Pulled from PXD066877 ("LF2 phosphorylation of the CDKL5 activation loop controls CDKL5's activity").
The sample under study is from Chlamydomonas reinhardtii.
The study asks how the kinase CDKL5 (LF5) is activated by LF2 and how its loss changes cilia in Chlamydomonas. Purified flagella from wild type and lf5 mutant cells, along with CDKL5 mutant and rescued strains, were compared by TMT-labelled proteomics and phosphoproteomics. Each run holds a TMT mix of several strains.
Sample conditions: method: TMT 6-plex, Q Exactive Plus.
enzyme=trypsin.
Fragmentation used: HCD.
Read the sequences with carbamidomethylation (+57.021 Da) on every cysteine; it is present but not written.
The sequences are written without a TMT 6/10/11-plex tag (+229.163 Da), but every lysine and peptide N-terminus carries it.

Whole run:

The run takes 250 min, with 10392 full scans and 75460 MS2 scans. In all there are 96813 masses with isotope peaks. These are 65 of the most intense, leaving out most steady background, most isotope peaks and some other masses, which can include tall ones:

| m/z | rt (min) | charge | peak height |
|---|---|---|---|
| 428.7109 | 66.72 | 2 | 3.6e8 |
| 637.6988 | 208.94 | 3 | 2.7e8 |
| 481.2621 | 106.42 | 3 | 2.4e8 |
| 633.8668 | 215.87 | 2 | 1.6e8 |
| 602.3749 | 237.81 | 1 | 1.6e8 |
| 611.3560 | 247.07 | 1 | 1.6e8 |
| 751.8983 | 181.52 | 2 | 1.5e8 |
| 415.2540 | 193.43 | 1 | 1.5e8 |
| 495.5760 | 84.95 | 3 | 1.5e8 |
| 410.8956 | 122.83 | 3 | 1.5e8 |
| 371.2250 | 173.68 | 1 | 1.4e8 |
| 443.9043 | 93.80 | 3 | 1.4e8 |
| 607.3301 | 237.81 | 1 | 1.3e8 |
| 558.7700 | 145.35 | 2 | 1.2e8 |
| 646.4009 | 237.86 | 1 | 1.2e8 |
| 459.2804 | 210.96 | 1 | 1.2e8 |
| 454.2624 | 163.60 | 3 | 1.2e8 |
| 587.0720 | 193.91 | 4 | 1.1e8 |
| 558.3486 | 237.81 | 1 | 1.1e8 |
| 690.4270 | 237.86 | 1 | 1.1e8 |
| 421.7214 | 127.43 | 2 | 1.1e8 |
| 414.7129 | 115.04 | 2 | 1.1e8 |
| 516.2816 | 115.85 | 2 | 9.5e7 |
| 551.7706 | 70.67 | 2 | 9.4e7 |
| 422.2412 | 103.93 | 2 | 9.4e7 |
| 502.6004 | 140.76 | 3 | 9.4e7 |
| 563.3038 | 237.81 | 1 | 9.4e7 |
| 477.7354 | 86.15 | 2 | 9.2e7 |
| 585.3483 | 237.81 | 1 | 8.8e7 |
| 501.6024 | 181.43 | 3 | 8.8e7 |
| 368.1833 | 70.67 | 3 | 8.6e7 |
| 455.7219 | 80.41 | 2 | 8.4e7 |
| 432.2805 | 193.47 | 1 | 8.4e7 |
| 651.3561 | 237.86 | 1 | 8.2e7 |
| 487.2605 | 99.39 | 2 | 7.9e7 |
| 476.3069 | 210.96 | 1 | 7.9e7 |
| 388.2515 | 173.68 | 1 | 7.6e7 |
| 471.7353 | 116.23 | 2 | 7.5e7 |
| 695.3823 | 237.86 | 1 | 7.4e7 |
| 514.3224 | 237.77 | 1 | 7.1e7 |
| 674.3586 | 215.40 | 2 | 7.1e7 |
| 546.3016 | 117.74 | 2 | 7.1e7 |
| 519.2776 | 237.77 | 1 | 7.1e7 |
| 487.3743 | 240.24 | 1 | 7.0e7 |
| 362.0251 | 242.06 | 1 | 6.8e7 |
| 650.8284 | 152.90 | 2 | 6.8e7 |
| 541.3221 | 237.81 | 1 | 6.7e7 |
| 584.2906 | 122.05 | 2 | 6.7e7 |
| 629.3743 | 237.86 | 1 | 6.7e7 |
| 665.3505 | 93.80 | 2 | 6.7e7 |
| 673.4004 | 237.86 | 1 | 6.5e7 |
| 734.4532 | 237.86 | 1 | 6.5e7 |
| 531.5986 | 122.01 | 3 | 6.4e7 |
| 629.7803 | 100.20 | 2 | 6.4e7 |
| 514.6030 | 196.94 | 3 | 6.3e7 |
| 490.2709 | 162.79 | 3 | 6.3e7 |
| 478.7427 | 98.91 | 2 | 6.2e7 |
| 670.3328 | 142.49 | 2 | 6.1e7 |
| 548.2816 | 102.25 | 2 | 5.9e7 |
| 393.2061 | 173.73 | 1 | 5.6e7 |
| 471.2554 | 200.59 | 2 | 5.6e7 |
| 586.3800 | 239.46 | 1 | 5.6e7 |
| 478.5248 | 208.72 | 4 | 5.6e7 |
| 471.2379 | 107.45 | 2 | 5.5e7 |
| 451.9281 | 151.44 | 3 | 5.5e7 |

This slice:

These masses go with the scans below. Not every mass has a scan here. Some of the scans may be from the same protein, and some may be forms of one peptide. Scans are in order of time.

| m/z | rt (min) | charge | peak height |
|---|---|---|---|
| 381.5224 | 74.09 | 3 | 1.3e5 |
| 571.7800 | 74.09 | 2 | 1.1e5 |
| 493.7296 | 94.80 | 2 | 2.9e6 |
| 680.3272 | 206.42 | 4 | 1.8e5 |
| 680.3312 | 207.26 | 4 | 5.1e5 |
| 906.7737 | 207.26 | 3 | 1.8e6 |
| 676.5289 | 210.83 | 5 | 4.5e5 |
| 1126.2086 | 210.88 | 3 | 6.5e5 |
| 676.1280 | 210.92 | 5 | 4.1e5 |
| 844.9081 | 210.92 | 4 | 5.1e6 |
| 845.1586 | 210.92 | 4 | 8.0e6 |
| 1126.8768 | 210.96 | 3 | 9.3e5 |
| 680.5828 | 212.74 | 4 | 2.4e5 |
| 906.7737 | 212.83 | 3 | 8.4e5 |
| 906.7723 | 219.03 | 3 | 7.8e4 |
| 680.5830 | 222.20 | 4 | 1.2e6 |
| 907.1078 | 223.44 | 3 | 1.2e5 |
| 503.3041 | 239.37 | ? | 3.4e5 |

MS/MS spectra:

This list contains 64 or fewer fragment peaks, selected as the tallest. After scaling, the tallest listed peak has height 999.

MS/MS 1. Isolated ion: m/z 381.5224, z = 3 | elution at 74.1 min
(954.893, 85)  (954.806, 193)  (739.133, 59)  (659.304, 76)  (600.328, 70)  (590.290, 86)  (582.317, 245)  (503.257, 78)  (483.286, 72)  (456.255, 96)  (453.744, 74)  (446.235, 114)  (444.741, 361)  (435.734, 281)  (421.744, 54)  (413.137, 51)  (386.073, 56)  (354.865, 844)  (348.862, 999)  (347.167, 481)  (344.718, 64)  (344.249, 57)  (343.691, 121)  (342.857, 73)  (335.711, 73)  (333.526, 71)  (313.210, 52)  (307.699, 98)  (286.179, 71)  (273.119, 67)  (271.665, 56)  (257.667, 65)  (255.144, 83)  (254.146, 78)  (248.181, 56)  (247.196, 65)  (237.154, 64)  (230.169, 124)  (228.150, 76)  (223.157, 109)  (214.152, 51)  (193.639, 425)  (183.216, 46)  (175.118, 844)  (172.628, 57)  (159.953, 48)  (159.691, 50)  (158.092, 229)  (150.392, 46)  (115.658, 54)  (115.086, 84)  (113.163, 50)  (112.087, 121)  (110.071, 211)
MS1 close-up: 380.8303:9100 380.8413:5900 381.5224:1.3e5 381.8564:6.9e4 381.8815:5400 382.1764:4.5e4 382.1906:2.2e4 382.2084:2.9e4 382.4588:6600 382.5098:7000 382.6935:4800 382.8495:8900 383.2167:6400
Top hit: RS(+79.97)SGVGDR
Probability: 0.85
Could also be: RSS(+79.97)GVGDR, 0.15
Protein: Dynein alpha chain, flagellar outer arm (ODA11, Q39610)
Identified fragments (first sequence):
* 175.118 = y1+
* 347.167 = y3+
* 446.235 = y4+
* 503.257 = y5+
* 590.290 = y6+
* 193.639 = b1++
* 158.092 = y1-NH3+
* 273.119 = y2-NH3+
* 659.304 = y7-H3PO4+
* 228.150 = b2-H3PO4++
* 271.665 = b3-H3PO4++
* 435.734 = b7-H3PO4++
* 348.862 = precursor-H3PO4+++
* 112.087 = immonium R-NH3
* 230.169 = whole tag

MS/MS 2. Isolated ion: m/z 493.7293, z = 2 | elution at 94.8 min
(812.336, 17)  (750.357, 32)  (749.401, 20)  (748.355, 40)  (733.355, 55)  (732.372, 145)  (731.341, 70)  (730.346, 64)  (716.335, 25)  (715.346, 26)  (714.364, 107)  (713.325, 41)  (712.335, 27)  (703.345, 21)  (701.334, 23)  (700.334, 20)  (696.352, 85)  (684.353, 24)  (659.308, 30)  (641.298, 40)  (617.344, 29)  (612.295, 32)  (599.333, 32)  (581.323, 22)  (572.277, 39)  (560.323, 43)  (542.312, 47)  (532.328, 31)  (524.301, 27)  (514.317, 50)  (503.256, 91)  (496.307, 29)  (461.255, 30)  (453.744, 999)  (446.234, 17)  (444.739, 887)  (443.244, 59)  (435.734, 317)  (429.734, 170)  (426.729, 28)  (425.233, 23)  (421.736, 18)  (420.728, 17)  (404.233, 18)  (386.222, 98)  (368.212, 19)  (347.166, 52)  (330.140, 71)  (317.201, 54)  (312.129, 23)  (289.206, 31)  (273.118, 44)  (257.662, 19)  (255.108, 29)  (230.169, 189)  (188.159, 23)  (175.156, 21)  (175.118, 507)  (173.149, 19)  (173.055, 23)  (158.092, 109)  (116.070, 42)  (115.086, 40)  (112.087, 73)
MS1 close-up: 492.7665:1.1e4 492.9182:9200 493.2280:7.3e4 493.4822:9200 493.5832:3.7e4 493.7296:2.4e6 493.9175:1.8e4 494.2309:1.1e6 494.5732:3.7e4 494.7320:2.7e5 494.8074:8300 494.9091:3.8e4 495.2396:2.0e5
Against scan 1, this peptide measures about 156.10 Da lighter. The peaks in common include scan 1's y1+, y3+, y4+ and y5+.
Top hit: SS(+79.97)GVGDR
Probability: 0.98
Protein: Dynein alpha chain, flagellar outer arm (ODA11, Q39610)
Identified fragments:
* 175.118 = y1+
* 347.166 = y3+
* 446.234 = y4+
* 503.256 = y5+
* 317.201 = b1+
* 812.336 = b6+
* 158.092 = y1-NH3+
* 273.118 = y2-NH3+
* 330.140 = y3-NH3+
* 572.277 = y6-H3PO4+
* 386.222 = b2-H3PO4+
* 443.244 = b3-H3PO4+
* 542.312 = b4-H3PO4+
* 599.333 = b5-H3PO4+
* 714.364 = b6-H3PO4+
* 289.206 = a1+
* 444.739 = precursor-H3PO4++
* 173.055 = int(GD)
* 112.087 = immonium R-NH3
* 230.169 = whole tag

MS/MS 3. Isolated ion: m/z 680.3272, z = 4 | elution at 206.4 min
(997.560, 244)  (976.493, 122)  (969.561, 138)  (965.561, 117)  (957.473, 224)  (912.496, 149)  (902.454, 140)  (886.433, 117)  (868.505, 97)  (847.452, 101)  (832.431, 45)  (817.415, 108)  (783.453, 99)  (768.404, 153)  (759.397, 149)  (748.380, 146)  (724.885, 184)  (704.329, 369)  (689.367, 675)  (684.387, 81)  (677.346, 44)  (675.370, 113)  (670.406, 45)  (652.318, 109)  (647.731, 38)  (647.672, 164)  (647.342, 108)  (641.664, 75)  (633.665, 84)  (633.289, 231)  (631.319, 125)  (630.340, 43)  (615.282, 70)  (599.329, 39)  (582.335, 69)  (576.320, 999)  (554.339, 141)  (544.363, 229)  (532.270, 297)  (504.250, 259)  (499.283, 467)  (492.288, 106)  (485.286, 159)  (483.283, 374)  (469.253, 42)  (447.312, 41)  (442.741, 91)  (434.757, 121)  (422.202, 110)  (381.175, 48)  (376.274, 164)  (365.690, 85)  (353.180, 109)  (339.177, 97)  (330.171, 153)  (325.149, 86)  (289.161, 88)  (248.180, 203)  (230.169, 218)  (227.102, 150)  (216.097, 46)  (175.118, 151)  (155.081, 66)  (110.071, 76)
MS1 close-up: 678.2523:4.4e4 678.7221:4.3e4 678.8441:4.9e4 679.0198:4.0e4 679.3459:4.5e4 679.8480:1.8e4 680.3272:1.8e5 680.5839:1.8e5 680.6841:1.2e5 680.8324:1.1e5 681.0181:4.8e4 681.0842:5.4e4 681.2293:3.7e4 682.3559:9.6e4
Top hit: RPSQEGLPGPEASQAS(+79.97)LAESQGGR
Probability: 0.90
Protein: Dynein alpha chain, flagellar outer arm (ODA11, Q39610)
Identified fragments:
* 175.118 = y1+
* 289.161 = y3+
* 504.250 = y5+
* 633.289 = y6+
* 704.329 = y7+
* 817.415 = y8+
* 442.741 = b6++
* 997.560 = b7+
* 499.283 = b7++
* 576.320 = b9++
* 689.367 = b11++
* 724.885 = b12++
* 768.404 = b13++
* 832.431 = b14++
* 615.282 = y6-H2O+
* 886.433 = y9-H3PO4+
* 957.473 = y10-H3PO4+
* 759.397 = b13-H2O++
* 902.454 = b16-H3PO4++
* 969.561 = a7+
* 155.081 = int(PG)
* 216.097 = int(SQ)
* 227.102 = int(PE)
* 381.175 = int(PGPE)
* 230.169 = whole tag

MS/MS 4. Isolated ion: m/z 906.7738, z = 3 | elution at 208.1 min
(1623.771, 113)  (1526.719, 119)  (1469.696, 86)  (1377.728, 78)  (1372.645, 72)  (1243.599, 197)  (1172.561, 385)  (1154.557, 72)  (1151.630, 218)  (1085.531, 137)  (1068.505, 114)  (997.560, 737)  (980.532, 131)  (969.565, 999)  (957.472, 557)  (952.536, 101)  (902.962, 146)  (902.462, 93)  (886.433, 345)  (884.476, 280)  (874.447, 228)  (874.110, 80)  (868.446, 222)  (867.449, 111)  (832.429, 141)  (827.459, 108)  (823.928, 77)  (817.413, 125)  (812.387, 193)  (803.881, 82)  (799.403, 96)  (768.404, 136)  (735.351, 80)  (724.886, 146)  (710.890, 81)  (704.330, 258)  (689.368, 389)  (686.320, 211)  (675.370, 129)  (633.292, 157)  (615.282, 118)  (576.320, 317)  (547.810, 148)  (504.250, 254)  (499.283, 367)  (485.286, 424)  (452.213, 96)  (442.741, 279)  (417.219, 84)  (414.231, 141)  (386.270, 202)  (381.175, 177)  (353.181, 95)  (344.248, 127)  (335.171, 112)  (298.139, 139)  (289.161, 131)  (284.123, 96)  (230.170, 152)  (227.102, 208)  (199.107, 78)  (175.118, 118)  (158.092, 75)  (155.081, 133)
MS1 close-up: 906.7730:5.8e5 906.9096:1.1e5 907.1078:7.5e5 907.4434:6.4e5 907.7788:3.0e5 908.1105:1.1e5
Same neutral mass as scan 3, at another charge, but 2 min later. Recurring here: that scan's b13++, b14++, y1+, y3+, y5+, y6+, y7+ and y8+.
Top hit: RPSQEGLPGPEASQAS(+79.97)LAESQGGR
Probability: 0.99
Protein: Dynein alpha chain, flagellar outer arm (ODA11, Q39610)
Identified fragments:
* 175.118 = y1+
* 289.161 = y3+
* 417.219 = y4+
* 504.250 = y5+
* 633.292 = y6+
* 704.330 = y7+
* 817.413 = y8+
* 386.270 = b1+
* 827.459 = b5+
* 414.231 = b5++
* 884.476 = b6+
* 442.741 = b6++
* 997.560 = b7+
* 499.283 = b7++
* 547.810 = b8++
* 1151.630 = b9+
* 576.320 = b9++
* 1377.728 = b11+
* 689.368 = b11++
* 724.886 = b12++
* 768.404 = b13++
* 832.429 = b14++
* 158.092 = y1-NH3+
* 615.282 = y6-H2O+
* 686.320 = y7-H2O+
* 799.403 = y8-H2O+
* 886.433 = y9-H3PO4+
* 957.472 = y10-H3PO4+
* 1085.531 = y11-H3PO4+
* 1172.561 = y12-H3PO4+
* 1243.599 = y13-H3PO4+
* 1372.645 = y14-H3PO4+
* 1469.696 = y15-H3PO4+
* 735.351 = y15-H3PO4++
* 1526.719 = y16-H3PO4+
* 1623.771 = y17-H3PO4+
* 812.387 = y17-H3PO4++
* 867.449 = b6-NH3+
* 980.532 = b7-NH3+
* 902.462 = b16-H3PO4++
* 969.565 = a7+
* 874.110 = precursor-H3PO4+++
* 155.081 = int(PG)
* 199.107 = int(PE-CO)
* 227.102 = int(PE)
* 284.123 = int(GPE)
* 298.139 = int(PEA)
* 381.175 = int(PGPE)
* 452.213 = int(PGPEA)
* 230.170 = whole tag
* 874.447 = precursor-H3PO4+++ M+1
* 902.962 = b16-H3PO4++ M+1

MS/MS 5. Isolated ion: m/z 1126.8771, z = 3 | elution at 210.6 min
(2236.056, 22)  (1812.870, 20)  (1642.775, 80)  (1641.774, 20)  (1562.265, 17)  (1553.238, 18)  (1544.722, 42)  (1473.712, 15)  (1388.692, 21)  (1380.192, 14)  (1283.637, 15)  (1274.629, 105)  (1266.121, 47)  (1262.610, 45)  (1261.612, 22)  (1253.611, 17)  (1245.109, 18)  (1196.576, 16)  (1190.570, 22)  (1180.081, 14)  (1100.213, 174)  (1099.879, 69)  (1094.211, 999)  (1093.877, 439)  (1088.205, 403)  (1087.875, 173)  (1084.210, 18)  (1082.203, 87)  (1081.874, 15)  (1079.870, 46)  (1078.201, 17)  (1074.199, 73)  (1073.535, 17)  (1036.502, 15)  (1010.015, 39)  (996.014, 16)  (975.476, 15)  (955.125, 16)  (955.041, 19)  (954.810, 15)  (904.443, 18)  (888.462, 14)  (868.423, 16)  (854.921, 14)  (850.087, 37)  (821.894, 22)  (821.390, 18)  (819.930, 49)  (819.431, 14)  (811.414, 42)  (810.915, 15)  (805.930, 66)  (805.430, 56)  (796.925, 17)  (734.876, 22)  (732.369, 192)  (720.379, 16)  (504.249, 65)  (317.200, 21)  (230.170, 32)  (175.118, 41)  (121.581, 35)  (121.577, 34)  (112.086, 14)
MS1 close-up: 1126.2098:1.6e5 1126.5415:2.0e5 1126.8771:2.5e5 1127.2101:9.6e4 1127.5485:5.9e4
Top hit: SSGVGDRRPS(+79.97)QEGLPGPEASQASLAESQGGR picked at isotope +2
Probability: 0.75
Could also be: SSGVGDRRPS(+79.97)Q(+0.98)EGLPGPEASQASLAESQGGR picked at isotope +1, 0.15
Protein: Dynein alpha chain, flagellar outer arm (ODA11, Q39610)
Identified fragments (first sequence):
* 175.118 = y1+
* 504.249 = y5+
* 904.443 = y9+
* 975.476 = y10+
* 1190.570 = y12+
* 1261.612 = y13+
* 1544.722 = y16+
* 1641.774 = y17+
* 821.390 = y17++
* 317.200 = b1+
* 732.369 = b6+
* 888.462 = b7+
* 868.423 = b14++
* 819.431 = b14-H3PO4++
* 112.086 = immonium R-NH3
* 230.170 = whole tag
* 819.930 = b14-H3PO4++ M+1
* 821.894 = y17++ M+1
* 1262.610 = y13+ M+1
* 1642.775 = y17+ M+1

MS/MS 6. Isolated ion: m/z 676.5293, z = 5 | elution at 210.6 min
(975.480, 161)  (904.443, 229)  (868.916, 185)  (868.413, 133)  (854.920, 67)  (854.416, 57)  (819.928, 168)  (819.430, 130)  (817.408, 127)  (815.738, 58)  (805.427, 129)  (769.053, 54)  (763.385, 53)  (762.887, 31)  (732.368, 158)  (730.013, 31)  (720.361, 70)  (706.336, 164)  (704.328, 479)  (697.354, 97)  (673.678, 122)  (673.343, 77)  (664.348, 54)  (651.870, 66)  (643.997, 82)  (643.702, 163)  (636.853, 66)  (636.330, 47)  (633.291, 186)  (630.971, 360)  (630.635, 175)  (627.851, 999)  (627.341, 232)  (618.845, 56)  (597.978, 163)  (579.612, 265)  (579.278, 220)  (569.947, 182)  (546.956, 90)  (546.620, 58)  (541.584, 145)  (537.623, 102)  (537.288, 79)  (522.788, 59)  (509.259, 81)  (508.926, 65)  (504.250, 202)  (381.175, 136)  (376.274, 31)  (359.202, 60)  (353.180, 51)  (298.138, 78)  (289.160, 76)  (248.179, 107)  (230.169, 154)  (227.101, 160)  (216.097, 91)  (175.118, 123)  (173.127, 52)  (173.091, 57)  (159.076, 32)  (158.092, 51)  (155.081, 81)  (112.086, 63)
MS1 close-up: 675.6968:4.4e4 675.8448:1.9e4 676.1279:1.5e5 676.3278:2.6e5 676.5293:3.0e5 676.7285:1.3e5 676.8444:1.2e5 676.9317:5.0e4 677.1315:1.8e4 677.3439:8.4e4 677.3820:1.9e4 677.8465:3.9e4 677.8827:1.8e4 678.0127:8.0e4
Top hit: SSGVGDRRPS(+79.97)QEGLPGPEASQASLAESQGGR picked at isotope +2
Probability: 0.85
Could also be: something else, 0.15
Protein: Dynein alpha chain, flagellar outer arm (ODA11, Q39610)
Identified fragments:
* 175.118 = y1+
* 289.160 = y3+
* 504.250 = y5+
* 633.291 = y6+
* 704.328 = y7+
* 817.408 = y8+
* 904.443 = y9+
* 975.480 = y10+
* 732.368 = b6+
* 522.788 = b8++
* 541.584 = b13+++
* 868.413 = b14++
* 579.278 = b14+++
* 630.635 = b16+++
* 158.092 = y1-NH3+
* 762.887 = b13-H3PO4++
* 819.430 = b14-H3PO4++
* 298.138 = int(PEA)
* 381.175 = int(PGPE)
* 112.086 = immonium R-NH3
* 230.169 = whole tag
* 579.612 = b14+++ M+1
* 630.971 = b16+++ M+1
* 763.385 = b13-H3PO4++ M+1
* 819.928 = b14-H3PO4++ M+1
* 868.916 = b14++ M+1

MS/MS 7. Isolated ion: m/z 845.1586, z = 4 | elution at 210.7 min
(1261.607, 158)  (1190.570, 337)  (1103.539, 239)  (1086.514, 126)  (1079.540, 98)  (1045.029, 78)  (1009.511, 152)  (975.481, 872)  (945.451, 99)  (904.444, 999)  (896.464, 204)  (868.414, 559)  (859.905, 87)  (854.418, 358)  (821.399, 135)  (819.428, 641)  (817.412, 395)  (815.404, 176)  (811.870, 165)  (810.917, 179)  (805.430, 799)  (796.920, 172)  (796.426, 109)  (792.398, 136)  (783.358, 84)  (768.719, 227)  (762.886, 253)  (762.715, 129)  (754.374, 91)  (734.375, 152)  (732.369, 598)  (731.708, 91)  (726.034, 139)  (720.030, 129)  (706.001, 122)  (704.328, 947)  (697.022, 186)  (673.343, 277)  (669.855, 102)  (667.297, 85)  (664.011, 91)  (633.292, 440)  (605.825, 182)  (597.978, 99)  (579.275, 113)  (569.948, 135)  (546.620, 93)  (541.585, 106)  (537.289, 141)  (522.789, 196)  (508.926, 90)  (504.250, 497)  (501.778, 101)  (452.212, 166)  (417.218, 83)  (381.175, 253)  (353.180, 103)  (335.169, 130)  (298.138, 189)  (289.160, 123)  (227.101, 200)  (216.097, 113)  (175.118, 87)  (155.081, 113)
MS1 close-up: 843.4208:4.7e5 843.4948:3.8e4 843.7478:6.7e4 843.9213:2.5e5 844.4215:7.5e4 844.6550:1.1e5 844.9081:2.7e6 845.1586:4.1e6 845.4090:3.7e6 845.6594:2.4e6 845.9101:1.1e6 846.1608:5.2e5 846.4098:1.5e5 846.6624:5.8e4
Top hit: SSGVGDRRPS(+79.97)QEGLPGPEASQASLAESQGGR picked at isotope +1
Probability: 0.95
Protein: Dynein alpha chain, flagellar outer arm (ODA11, Q39610)
Identified fragments:
* 175.118 = y1+
* 289.160 = y3+
* 417.218 = y4+
* 504.250 = y5+
* 633.292 = y6+
* 704.328 = y7+
* 817.412 = y8+
* 904.444 = y9+
* 975.481 = y10+
* 1103.539 = y11+
* 1190.570 = y12+
* 1261.607 = y13+
* 732.369 = b6+
* 522.789 = b8++
* 783.358 = b12++
* 811.870 = b13++
* 541.585 = b13+++
* 868.414 = b14++
* 579.275 = b14+++
* 945.451 = b16++
* 706.001 = b18+++
* 1086.514 = y11-NH3+
* 605.825 = b10-H3PO4++
* 669.855 = b11-H3PO4++
* 734.375 = b12-H3PO4++
* 762.886 = b13-H3PO4++
* 819.428 = b14-H3PO4++
* 859.905 = b14-NH3++
* 896.464 = b16-H3PO4++
* 1009.511 = b18-H3PO4++
* 1045.029 = b19-H3PO4++
* 155.081 = int(PG)
* 216.097 = int(SQ)
* 227.101 = int(PE)
* 298.138 = int(PEA)
* 381.175 = int(PGPE)
* 452.212 = int(PGPEA)

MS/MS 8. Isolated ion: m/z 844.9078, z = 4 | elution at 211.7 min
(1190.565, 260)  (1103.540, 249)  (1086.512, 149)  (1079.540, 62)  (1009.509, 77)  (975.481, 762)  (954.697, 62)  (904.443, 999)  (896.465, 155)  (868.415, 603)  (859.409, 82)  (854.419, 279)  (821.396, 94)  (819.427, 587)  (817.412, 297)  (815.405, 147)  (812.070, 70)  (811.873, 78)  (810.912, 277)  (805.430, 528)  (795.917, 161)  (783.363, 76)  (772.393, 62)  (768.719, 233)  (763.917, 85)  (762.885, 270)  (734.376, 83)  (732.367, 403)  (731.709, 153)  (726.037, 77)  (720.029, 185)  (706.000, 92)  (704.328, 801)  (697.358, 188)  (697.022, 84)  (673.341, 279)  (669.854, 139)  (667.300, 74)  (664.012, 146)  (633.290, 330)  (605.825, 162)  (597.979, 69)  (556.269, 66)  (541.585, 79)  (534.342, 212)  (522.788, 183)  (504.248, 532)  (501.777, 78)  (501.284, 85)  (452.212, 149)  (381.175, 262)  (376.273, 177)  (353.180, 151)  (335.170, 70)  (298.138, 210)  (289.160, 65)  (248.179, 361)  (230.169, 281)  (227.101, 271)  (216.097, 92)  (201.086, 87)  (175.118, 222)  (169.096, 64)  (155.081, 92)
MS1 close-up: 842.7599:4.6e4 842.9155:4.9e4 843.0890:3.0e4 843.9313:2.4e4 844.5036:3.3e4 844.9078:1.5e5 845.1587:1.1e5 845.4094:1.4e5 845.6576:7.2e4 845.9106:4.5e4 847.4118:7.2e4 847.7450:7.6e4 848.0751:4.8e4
Relative to scan 4, this peptide measures about 658.30 Da heavier. Recurring here: scan 4's y1+, y3+, y5+, y6+, y7+ and y8+.
Top hit: SSGVGDRRPS(+79.97)QEGLPGPEASQASLAESQGGR
Probability: 0.95
Protein: Dynein alpha chain, flagellar outer arm (ODA11, Q39610)
Identified fragments:
* 175.118 = y1+
* 289.160 = y3+
* 504.248 = y5+
* 633.290 = y6+
* 704.328 = y7+
* 817.412 = y8+
* 904.443 = y9+
* 975.481 = y10+
* 1103.540 = y11+
* 1190.565 = y12+
* 821.396 = y17++
* 732.367 = b6+
* 522.788 = b8++
* 783.363 = b12++
* 811.873 = b13++
* 541.585 = b13+++
* 868.415 = b14++
* 706.000 = b18+++
* 1086.512 = y11-NH3+
* 605.825 = b10-H3PO4++
* 669.854 = b11-H3PO4++
* 734.376 = b12-H3PO4++
* 762.885 = b13-H3PO4++
* 819.427 = b14-H3PO4++
* 859.409 = b14-H2O++
* 896.465 = b16-H3PO4++
* 1009.509 = b18-H3PO4++
* 155.081 = int(PG)
* 201.086 = int(EA)
* 216.097 = int(SQ)
* 227.101 = int(PE)
* 298.138 = int(PEA)
* 381.175 = int(PGPE)
* 452.212 = int(PGPEA)
* 230.169 = whole tag

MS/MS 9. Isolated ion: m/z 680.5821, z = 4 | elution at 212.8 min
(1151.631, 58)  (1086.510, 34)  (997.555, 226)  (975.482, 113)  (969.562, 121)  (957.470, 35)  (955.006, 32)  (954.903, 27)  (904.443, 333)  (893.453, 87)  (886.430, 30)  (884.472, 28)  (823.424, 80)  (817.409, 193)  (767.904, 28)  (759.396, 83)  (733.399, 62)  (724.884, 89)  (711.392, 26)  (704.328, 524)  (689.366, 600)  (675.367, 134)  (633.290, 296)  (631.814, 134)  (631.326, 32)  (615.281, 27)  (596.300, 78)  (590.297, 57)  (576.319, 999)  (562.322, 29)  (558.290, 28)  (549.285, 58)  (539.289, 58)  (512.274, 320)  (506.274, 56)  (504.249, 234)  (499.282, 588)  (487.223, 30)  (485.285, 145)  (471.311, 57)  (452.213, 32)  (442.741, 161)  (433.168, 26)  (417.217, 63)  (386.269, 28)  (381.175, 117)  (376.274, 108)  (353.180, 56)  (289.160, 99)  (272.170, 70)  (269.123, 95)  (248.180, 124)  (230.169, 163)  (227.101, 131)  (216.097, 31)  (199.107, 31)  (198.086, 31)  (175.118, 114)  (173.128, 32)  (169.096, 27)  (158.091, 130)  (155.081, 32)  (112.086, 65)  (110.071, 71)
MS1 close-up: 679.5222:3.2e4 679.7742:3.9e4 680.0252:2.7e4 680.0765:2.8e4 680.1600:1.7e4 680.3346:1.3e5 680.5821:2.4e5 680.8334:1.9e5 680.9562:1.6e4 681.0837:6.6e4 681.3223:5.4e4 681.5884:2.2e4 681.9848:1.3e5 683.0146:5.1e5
Top hit: RPSQEGLPGPEAS(+79.97)QASLAESQGGR picked at isotope +1
Probability: 0.99
Protein: Dynein alpha chain, flagellar outer arm (ODA11, Q39610)
Identified fragments:
* 175.118 = y1+
* 289.160 = y3+
* 417.217 = y4+
* 504.249 = y5+
* 633.290 = y6+
* 704.328 = y7+
* 817.409 = y8+
* 904.443 = y9+
* 975.482 = y10+
* 386.269 = b1+
* 884.472 = b6+
* 442.741 = b6++
* 997.555 = b7+
* 499.282 = b7++
* 1151.631 = b9+
* 576.319 = b9++
* 689.366 = b11++
* 724.884 = b12++
* 158.091 = y1-NH3+
* 487.223 = y5-NH3+
* 615.281 = y6-H2O+
* 886.430 = y9-H2O+
* 957.470 = y10-H2O+
* 1086.510 = y11-NH3+
* 539.289 = b8-NH3++
* 759.396 = b13-H3PO4++
* 823.424 = b14-H3PO4++
* 969.562 = a7+
* 155.081 = int(PG)
* 198.086 = int(SQ-H2O)
* 199.107 = int(PE-CO)
* 216.097 = int(SQ)
* 227.101 = int(PE)
* 381.175 = int(PGPE)
* 452.213 = int(PGPEA)
* 112.086 = immonium R-NH3
* 230.169 = whole tag

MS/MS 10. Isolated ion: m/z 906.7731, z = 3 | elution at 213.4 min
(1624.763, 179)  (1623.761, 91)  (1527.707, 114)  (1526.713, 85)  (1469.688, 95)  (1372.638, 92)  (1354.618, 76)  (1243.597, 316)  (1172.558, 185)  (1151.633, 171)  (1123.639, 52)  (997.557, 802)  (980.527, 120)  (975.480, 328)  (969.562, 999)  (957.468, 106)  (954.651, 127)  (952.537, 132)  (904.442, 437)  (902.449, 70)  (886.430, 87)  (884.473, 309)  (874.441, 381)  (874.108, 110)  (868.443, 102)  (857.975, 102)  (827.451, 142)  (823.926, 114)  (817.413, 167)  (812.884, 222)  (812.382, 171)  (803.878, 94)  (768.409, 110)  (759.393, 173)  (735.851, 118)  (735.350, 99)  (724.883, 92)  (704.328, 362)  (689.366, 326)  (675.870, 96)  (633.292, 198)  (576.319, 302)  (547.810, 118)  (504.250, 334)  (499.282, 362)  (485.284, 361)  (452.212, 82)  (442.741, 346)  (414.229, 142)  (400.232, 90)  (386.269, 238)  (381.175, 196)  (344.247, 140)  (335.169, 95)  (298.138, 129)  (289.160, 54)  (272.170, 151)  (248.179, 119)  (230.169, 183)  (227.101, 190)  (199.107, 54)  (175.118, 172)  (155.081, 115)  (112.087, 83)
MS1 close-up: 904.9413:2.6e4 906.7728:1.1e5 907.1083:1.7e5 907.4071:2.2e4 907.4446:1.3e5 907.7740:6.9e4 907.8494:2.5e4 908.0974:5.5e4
The same precursor as scan 4, but 5 min later. A modification may sit on another residue here, which would move the fragments between the two sites. Recurring here: that scan's b11++, b12++, y1+, y3+, y5+, y6+, y7+ and y8+.
Top hit: RPSQEGLPGPEAS(+79.97)QASLAESQGGR
Probability: 0.98
Protein: Dynein alpha chain, flagellar outer arm (ODA11, Q39610)
Identified fragments:
* 175.118 = y1+
* 289.160 = y3+
* 504.250 = y5+
* 633.292 = y6+
* 704.328 = y7+
* 817.413 = y8+
* 904.442 = y9+
* 975.480 = y10+
* 386.269 = b1+
* 827.451 = b5+
* 414.229 = b5++
* 884.473 = b6+
* 442.741 = b6++
* 997.557 = b7+
* 499.282 = b7++
* 547.810 = b8++
* 1151.633 = b9+
* 576.319 = b9++
* 689.366 = b11++
* 724.883 = b12++
* 886.430 = y9-H2O+
* 957.468 = y10-H2O+
* 1172.558 = y12-H3PO4+
* 1243.597 = y13-H3PO4+
* 1372.638 = y14-H3PO4+
* 1469.688 = y15-H3PO4+
* 735.350 = y15-H3PO4++
* 1526.713 = y16-H3PO4+
* 1623.761 = y17-H3PO4+
* 812.382 = y17-H3PO4++
* 980.527 = b7-NH3+
* 759.393 = b13-H3PO4++
* 969.562 = a7+
* 1123.639 = a9+
* 874.108 = precursor-H3PO4+++
* 155.081 = int(PG)
* 199.107 = int(PE-CO)
* 227.101 = int(PE)
* 298.138 = int(PEA)
* 381.175 = int(PGPE)
* 452.212 = int(PGPEA)
* 112.087 = immonium R-NH3
* 230.169 = whole tag
* 735.851 = y15-H3PO4++ M+1
* 812.884 = y17-H3PO4++ M+1
* 1527.707 = y16-H3PO4+ M+1

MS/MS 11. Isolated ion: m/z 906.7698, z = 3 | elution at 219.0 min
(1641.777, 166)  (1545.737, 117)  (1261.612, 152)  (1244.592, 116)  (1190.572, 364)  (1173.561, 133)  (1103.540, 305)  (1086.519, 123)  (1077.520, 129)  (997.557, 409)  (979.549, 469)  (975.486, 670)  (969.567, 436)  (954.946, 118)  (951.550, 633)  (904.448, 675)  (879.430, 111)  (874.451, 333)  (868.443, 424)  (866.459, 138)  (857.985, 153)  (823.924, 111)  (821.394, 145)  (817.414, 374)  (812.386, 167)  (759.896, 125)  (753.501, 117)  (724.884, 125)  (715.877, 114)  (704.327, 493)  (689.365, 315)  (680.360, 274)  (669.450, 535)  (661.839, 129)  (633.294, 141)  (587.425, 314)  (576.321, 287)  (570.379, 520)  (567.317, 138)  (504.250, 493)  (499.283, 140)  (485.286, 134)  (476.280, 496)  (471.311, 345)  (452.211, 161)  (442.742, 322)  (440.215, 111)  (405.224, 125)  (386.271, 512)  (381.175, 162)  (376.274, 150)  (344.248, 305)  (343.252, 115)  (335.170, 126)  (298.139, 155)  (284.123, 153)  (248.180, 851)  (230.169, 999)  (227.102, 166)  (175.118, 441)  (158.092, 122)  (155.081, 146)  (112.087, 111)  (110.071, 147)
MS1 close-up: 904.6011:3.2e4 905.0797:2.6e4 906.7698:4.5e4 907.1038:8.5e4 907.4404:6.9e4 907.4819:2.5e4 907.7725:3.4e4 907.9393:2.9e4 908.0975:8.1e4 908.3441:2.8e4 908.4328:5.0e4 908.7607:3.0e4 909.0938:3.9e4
Same neutral mass as scan 3, at another charge, but 13 min later. A modification may sit on another residue here, which would move the fragments between the two sites. Shared peaks include that scan's y1+, y5+, y6+, y7+ and y8+.
Top hit: RPS(+79.97)QEGLPGPEASQASLAESQGGR
Probability: 0.99
Protein: Dynein alpha chain, flagellar outer arm (ODA11, Q39610)
Identified fragments:
* 175.118 = y1+
* 504.250 = y5+
* 633.294 = y6+
* 704.327 = y7+
* 817.414 = y8+
* 904.448 = y9+
* 975.486 = y10+
* 1103.540 = y11+
* 1190.572 = y12+
* 1261.612 = y13+
* 1641.777 = y17+
* 821.394 = y17++
* 386.271 = b1+
* 1077.520 = b7+
* 158.092 = y1-NH3+
* 1086.519 = y11-NH3+
* 1244.592 = y13-NH3+
* 812.386 = y17-H2O++
* 405.224 = b5-H3PO4++
* 866.459 = b6-H3PO4+
* 979.549 = b7-H3PO4+
* 567.317 = b9-H3PO4++
* 680.360 = b11-H3PO4++
* 715.877 = b12-H3PO4++
* 155.081 = int(PG)
* 227.102 = int(PE)
* 284.123 = int(GPE)
* 298.139 = int(PEA)
* 381.175 = int(PGPE)
* 452.211 = int(PGPEA)
* 112.087 = immonium R-NH3
* 230.169 = whole tag

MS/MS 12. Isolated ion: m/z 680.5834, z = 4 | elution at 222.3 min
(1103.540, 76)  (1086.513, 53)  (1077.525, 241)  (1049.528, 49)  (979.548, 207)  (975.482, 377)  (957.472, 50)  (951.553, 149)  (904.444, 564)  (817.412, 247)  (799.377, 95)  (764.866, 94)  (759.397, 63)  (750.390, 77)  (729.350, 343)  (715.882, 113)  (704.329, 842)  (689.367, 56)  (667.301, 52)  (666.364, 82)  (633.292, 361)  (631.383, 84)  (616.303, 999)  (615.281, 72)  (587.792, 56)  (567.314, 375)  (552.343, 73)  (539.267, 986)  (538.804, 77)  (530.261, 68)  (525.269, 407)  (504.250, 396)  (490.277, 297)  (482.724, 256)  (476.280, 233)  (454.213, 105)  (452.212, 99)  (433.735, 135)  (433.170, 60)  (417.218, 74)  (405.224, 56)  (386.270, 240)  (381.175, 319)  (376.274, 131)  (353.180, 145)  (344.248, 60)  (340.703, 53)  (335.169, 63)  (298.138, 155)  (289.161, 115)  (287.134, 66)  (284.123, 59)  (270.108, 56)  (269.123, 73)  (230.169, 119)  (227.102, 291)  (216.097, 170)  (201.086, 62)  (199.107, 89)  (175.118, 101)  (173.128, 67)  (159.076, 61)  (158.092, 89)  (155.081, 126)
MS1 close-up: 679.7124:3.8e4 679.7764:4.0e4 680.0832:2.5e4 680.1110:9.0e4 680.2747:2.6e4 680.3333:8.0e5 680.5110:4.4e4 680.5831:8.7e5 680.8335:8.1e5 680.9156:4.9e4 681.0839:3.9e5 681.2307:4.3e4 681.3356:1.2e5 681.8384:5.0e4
Top hit: RPS(+79.97)QEGLPGPEASQASLAESQGGR picked at isotope +1
Probability: 0.99
Protein: Dynein alpha chain, flagellar outer arm (ODA11, Q39610)
Identified fragments:
* 175.118 = y1+
* 289.161 = y3+
* 417.218 = y4+
* 504.250 = y5+
* 633.292 = y6+
* 704.329 = y7+
* 817.412 = y8+
* 904.444 = y9+
* 975.482 = y10+
* 1103.540 = y11+
* 386.270 = b1+
* 454.213 = b5++
* 482.724 = b6++
* 1077.525 = b7+
* 539.267 = b7++
* 587.792 = b8++
* 616.303 = b9++
* 729.350 = b11++
* 764.866 = b12++
* 158.092 = y1-NH3+
* 615.281 = y6-H2O+
* 957.472 = y10-H2O+
* 1086.513 = y11-NH3+
* 552.343 = b3-H3PO4+
* 340.703 = b4-H3PO4++
* 381.175 = b4-NH3++
* 405.224 = b5-H3PO4++
* 433.735 = b6-H3PO4++
* 979.548 = b7-H3PO4+
* 490.277 = b7-H3PO4++
* 530.261 = b7-H2O++
* 538.804 = b8-H3PO4++
* 567.314 = b9-H3PO4++
* 715.882 = b12-H3PO4++
* 759.397 = b13-H3PO4++
* 799.377 = b13-H2O++
* 1049.528 = a7+
* 155.081 = int(PG)
* 159.076 = int(AS)
* 199.107 = int(PE-CO)
* 201.086 = int(EA)
* 216.097 = int(SQ)
* 227.102 = int(PE)
* 269.123 = int(ASQ-H2O)
* 284.123 = int(GPE)
* 287.134 = int(ASQ)
* 298.138 = int(PEA)
* 452.212 = int(PGPEA)
* 230.169 = whole tag

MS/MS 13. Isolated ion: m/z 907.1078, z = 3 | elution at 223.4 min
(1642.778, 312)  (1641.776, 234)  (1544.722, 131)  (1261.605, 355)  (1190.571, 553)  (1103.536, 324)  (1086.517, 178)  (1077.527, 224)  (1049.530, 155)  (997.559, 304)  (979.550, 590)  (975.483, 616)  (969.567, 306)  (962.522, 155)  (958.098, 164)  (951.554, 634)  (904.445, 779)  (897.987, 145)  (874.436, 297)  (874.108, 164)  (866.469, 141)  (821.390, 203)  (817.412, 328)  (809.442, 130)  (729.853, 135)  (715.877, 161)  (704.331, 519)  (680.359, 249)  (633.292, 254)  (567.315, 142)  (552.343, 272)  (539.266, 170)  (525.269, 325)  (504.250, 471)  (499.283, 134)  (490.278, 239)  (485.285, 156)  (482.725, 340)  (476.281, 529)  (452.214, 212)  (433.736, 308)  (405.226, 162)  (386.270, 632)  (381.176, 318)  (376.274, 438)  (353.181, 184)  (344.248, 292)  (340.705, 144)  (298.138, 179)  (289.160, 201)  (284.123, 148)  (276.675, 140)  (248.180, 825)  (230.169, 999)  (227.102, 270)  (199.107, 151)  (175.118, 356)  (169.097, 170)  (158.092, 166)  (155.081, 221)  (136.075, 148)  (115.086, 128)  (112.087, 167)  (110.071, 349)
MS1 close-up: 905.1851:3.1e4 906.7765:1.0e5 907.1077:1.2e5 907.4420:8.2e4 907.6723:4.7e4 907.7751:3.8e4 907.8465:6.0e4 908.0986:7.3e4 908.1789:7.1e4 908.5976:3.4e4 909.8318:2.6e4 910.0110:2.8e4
Top hit: RPS(+79.97)QEGLPGPEASQASLAESQGGR picked at isotope +1
Probability: 0.99
Protein: Dynein alpha chain, flagellar outer arm (ODA11, Q39610)
Identified fragments:
* 175.118 = y1+
* 289.160 = y3+
* 504.250 = y5+
* 633.292 = y6+
* 704.331 = y7+
* 817.412 = y8+
* 904.445 = y9+
* 975.483 = y10+
* 1103.536 = y11+
* 1190.571 = y12+
* 1261.605 = y13+
* 1544.722 = y16+
* 1641.776 = y17+
* 821.390 = y17++
* 386.270 = b1+
* 482.725 = b6++
* 1077.527 = b7+
* 539.266 = b7++
* 158.092 = y1-NH3+
* 1086.517 = y11-NH3+
* 552.343 = b3-H3PO4+
* 276.675 = b3-H3PO4++
* 340.705 = b4-H3PO4++
* 381.176 = b4-NH3++
* 809.442 = b5-H3PO4+
* 405.226 = b5-H3PO4++
* 866.469 = b6-H3PO4+
* 433.736 = b6-H3PO4++
* 979.550 = b7-H3PO4+
* 490.278 = b7-H3PO4++
* 567.315 = b9-H3PO4++
* 680.359 = b11-H3PO4++
* 715.877 = b12-H3PO4++
* 1049.530 = a7+
* 874.108 = precursor-H3PO4+++
* 155.081 = int(PG)
* 199.107 = int(PE-CO)
* 227.102 = int(PE)
* 284.123 = int(GPE)
* 298.138 = int(PEA)
* 452.214 = int(PGPEA)
* 112.087 = immonium R-NH3
* 230.169 = whole tag
* 874.436 = precursor-H3PO4+++ M+1
* 1642.778 = y17+ M+1

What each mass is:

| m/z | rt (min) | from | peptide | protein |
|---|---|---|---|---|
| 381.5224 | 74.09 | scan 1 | RS(+79.97)SGVGDR (site uncertain) | ODA11 |
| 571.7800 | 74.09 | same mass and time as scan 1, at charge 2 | RS(+79.97)SGVGDR (site uncertain) | ODA11 |
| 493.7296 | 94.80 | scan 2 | SS(+79.97)GVGDR | ODA11 |
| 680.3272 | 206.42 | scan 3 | RPSQEGLPGPEASQAS(+79.97)LAESQGGR | ODA11 |
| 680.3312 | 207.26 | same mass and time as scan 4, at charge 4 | RPSQEGLPGPEASQAS(+79.97)LAESQGGR | ODA11 |
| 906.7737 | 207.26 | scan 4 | RPSQEGLPGPEASQAS(+79.97)LAESQGGR | ODA11 |
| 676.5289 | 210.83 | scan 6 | SSGVGDRRPS(+79.97)QEGLPGPEASQASLAESQGGR picked at isotope +2 | ODA11 |
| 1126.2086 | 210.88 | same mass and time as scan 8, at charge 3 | SSGVGDRRPS(+79.97)QEGLPGPEASQASLAESQGGR | ODA11 |
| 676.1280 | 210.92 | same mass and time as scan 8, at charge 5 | SSGVGDRRPS(+79.97)QEGLPGPEASQASLAESQGGR | ODA11 |
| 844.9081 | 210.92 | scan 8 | SSGVGDRRPS(+79.97)QEGLPGPEASQASLAESQGGR | ODA11 |
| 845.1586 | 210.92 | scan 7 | SSGVGDRRPS(+79.97)QEGLPGPEASQASLAESQGGR picked at isotope +1 | ODA11 |
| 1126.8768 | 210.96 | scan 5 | SSGVGDRRPS(+79.97)QEGLPGPEASQASLAESQGGR picked at isotope +2 (uncertain) | ODA11 |
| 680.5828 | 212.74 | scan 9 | RPSQEGLPGPEAS(+79.97)QASLAESQGGR picked at isotope +1 | ODA11 |
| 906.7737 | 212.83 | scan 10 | RPSQEGLPGPEAS(+79.97)QASLAESQGGR | ODA11 |
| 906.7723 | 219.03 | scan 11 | RPS(+79.97)QEGLPGPEASQASLAESQGGR | ODA11 |
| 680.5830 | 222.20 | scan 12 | RPS(+79.97)QEGLPGPEASQASLAESQGGR picked at isotope +1 | ODA11 |
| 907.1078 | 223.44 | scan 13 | RPS(+79.97)QEGLPGPEASQASLAESQGGR picked at isotope +1 | ODA11 |
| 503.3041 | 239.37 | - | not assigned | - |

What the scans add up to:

- Scans 1, 2, 3, 4, 5, 6, 7, 8, 9, 10, 11, 12 and 13: 4 peptides of Dynein alpha chain, flagellar outer arm (ODA11, Q39610). These scans cover residues 3643-3674 of its 4499 residues.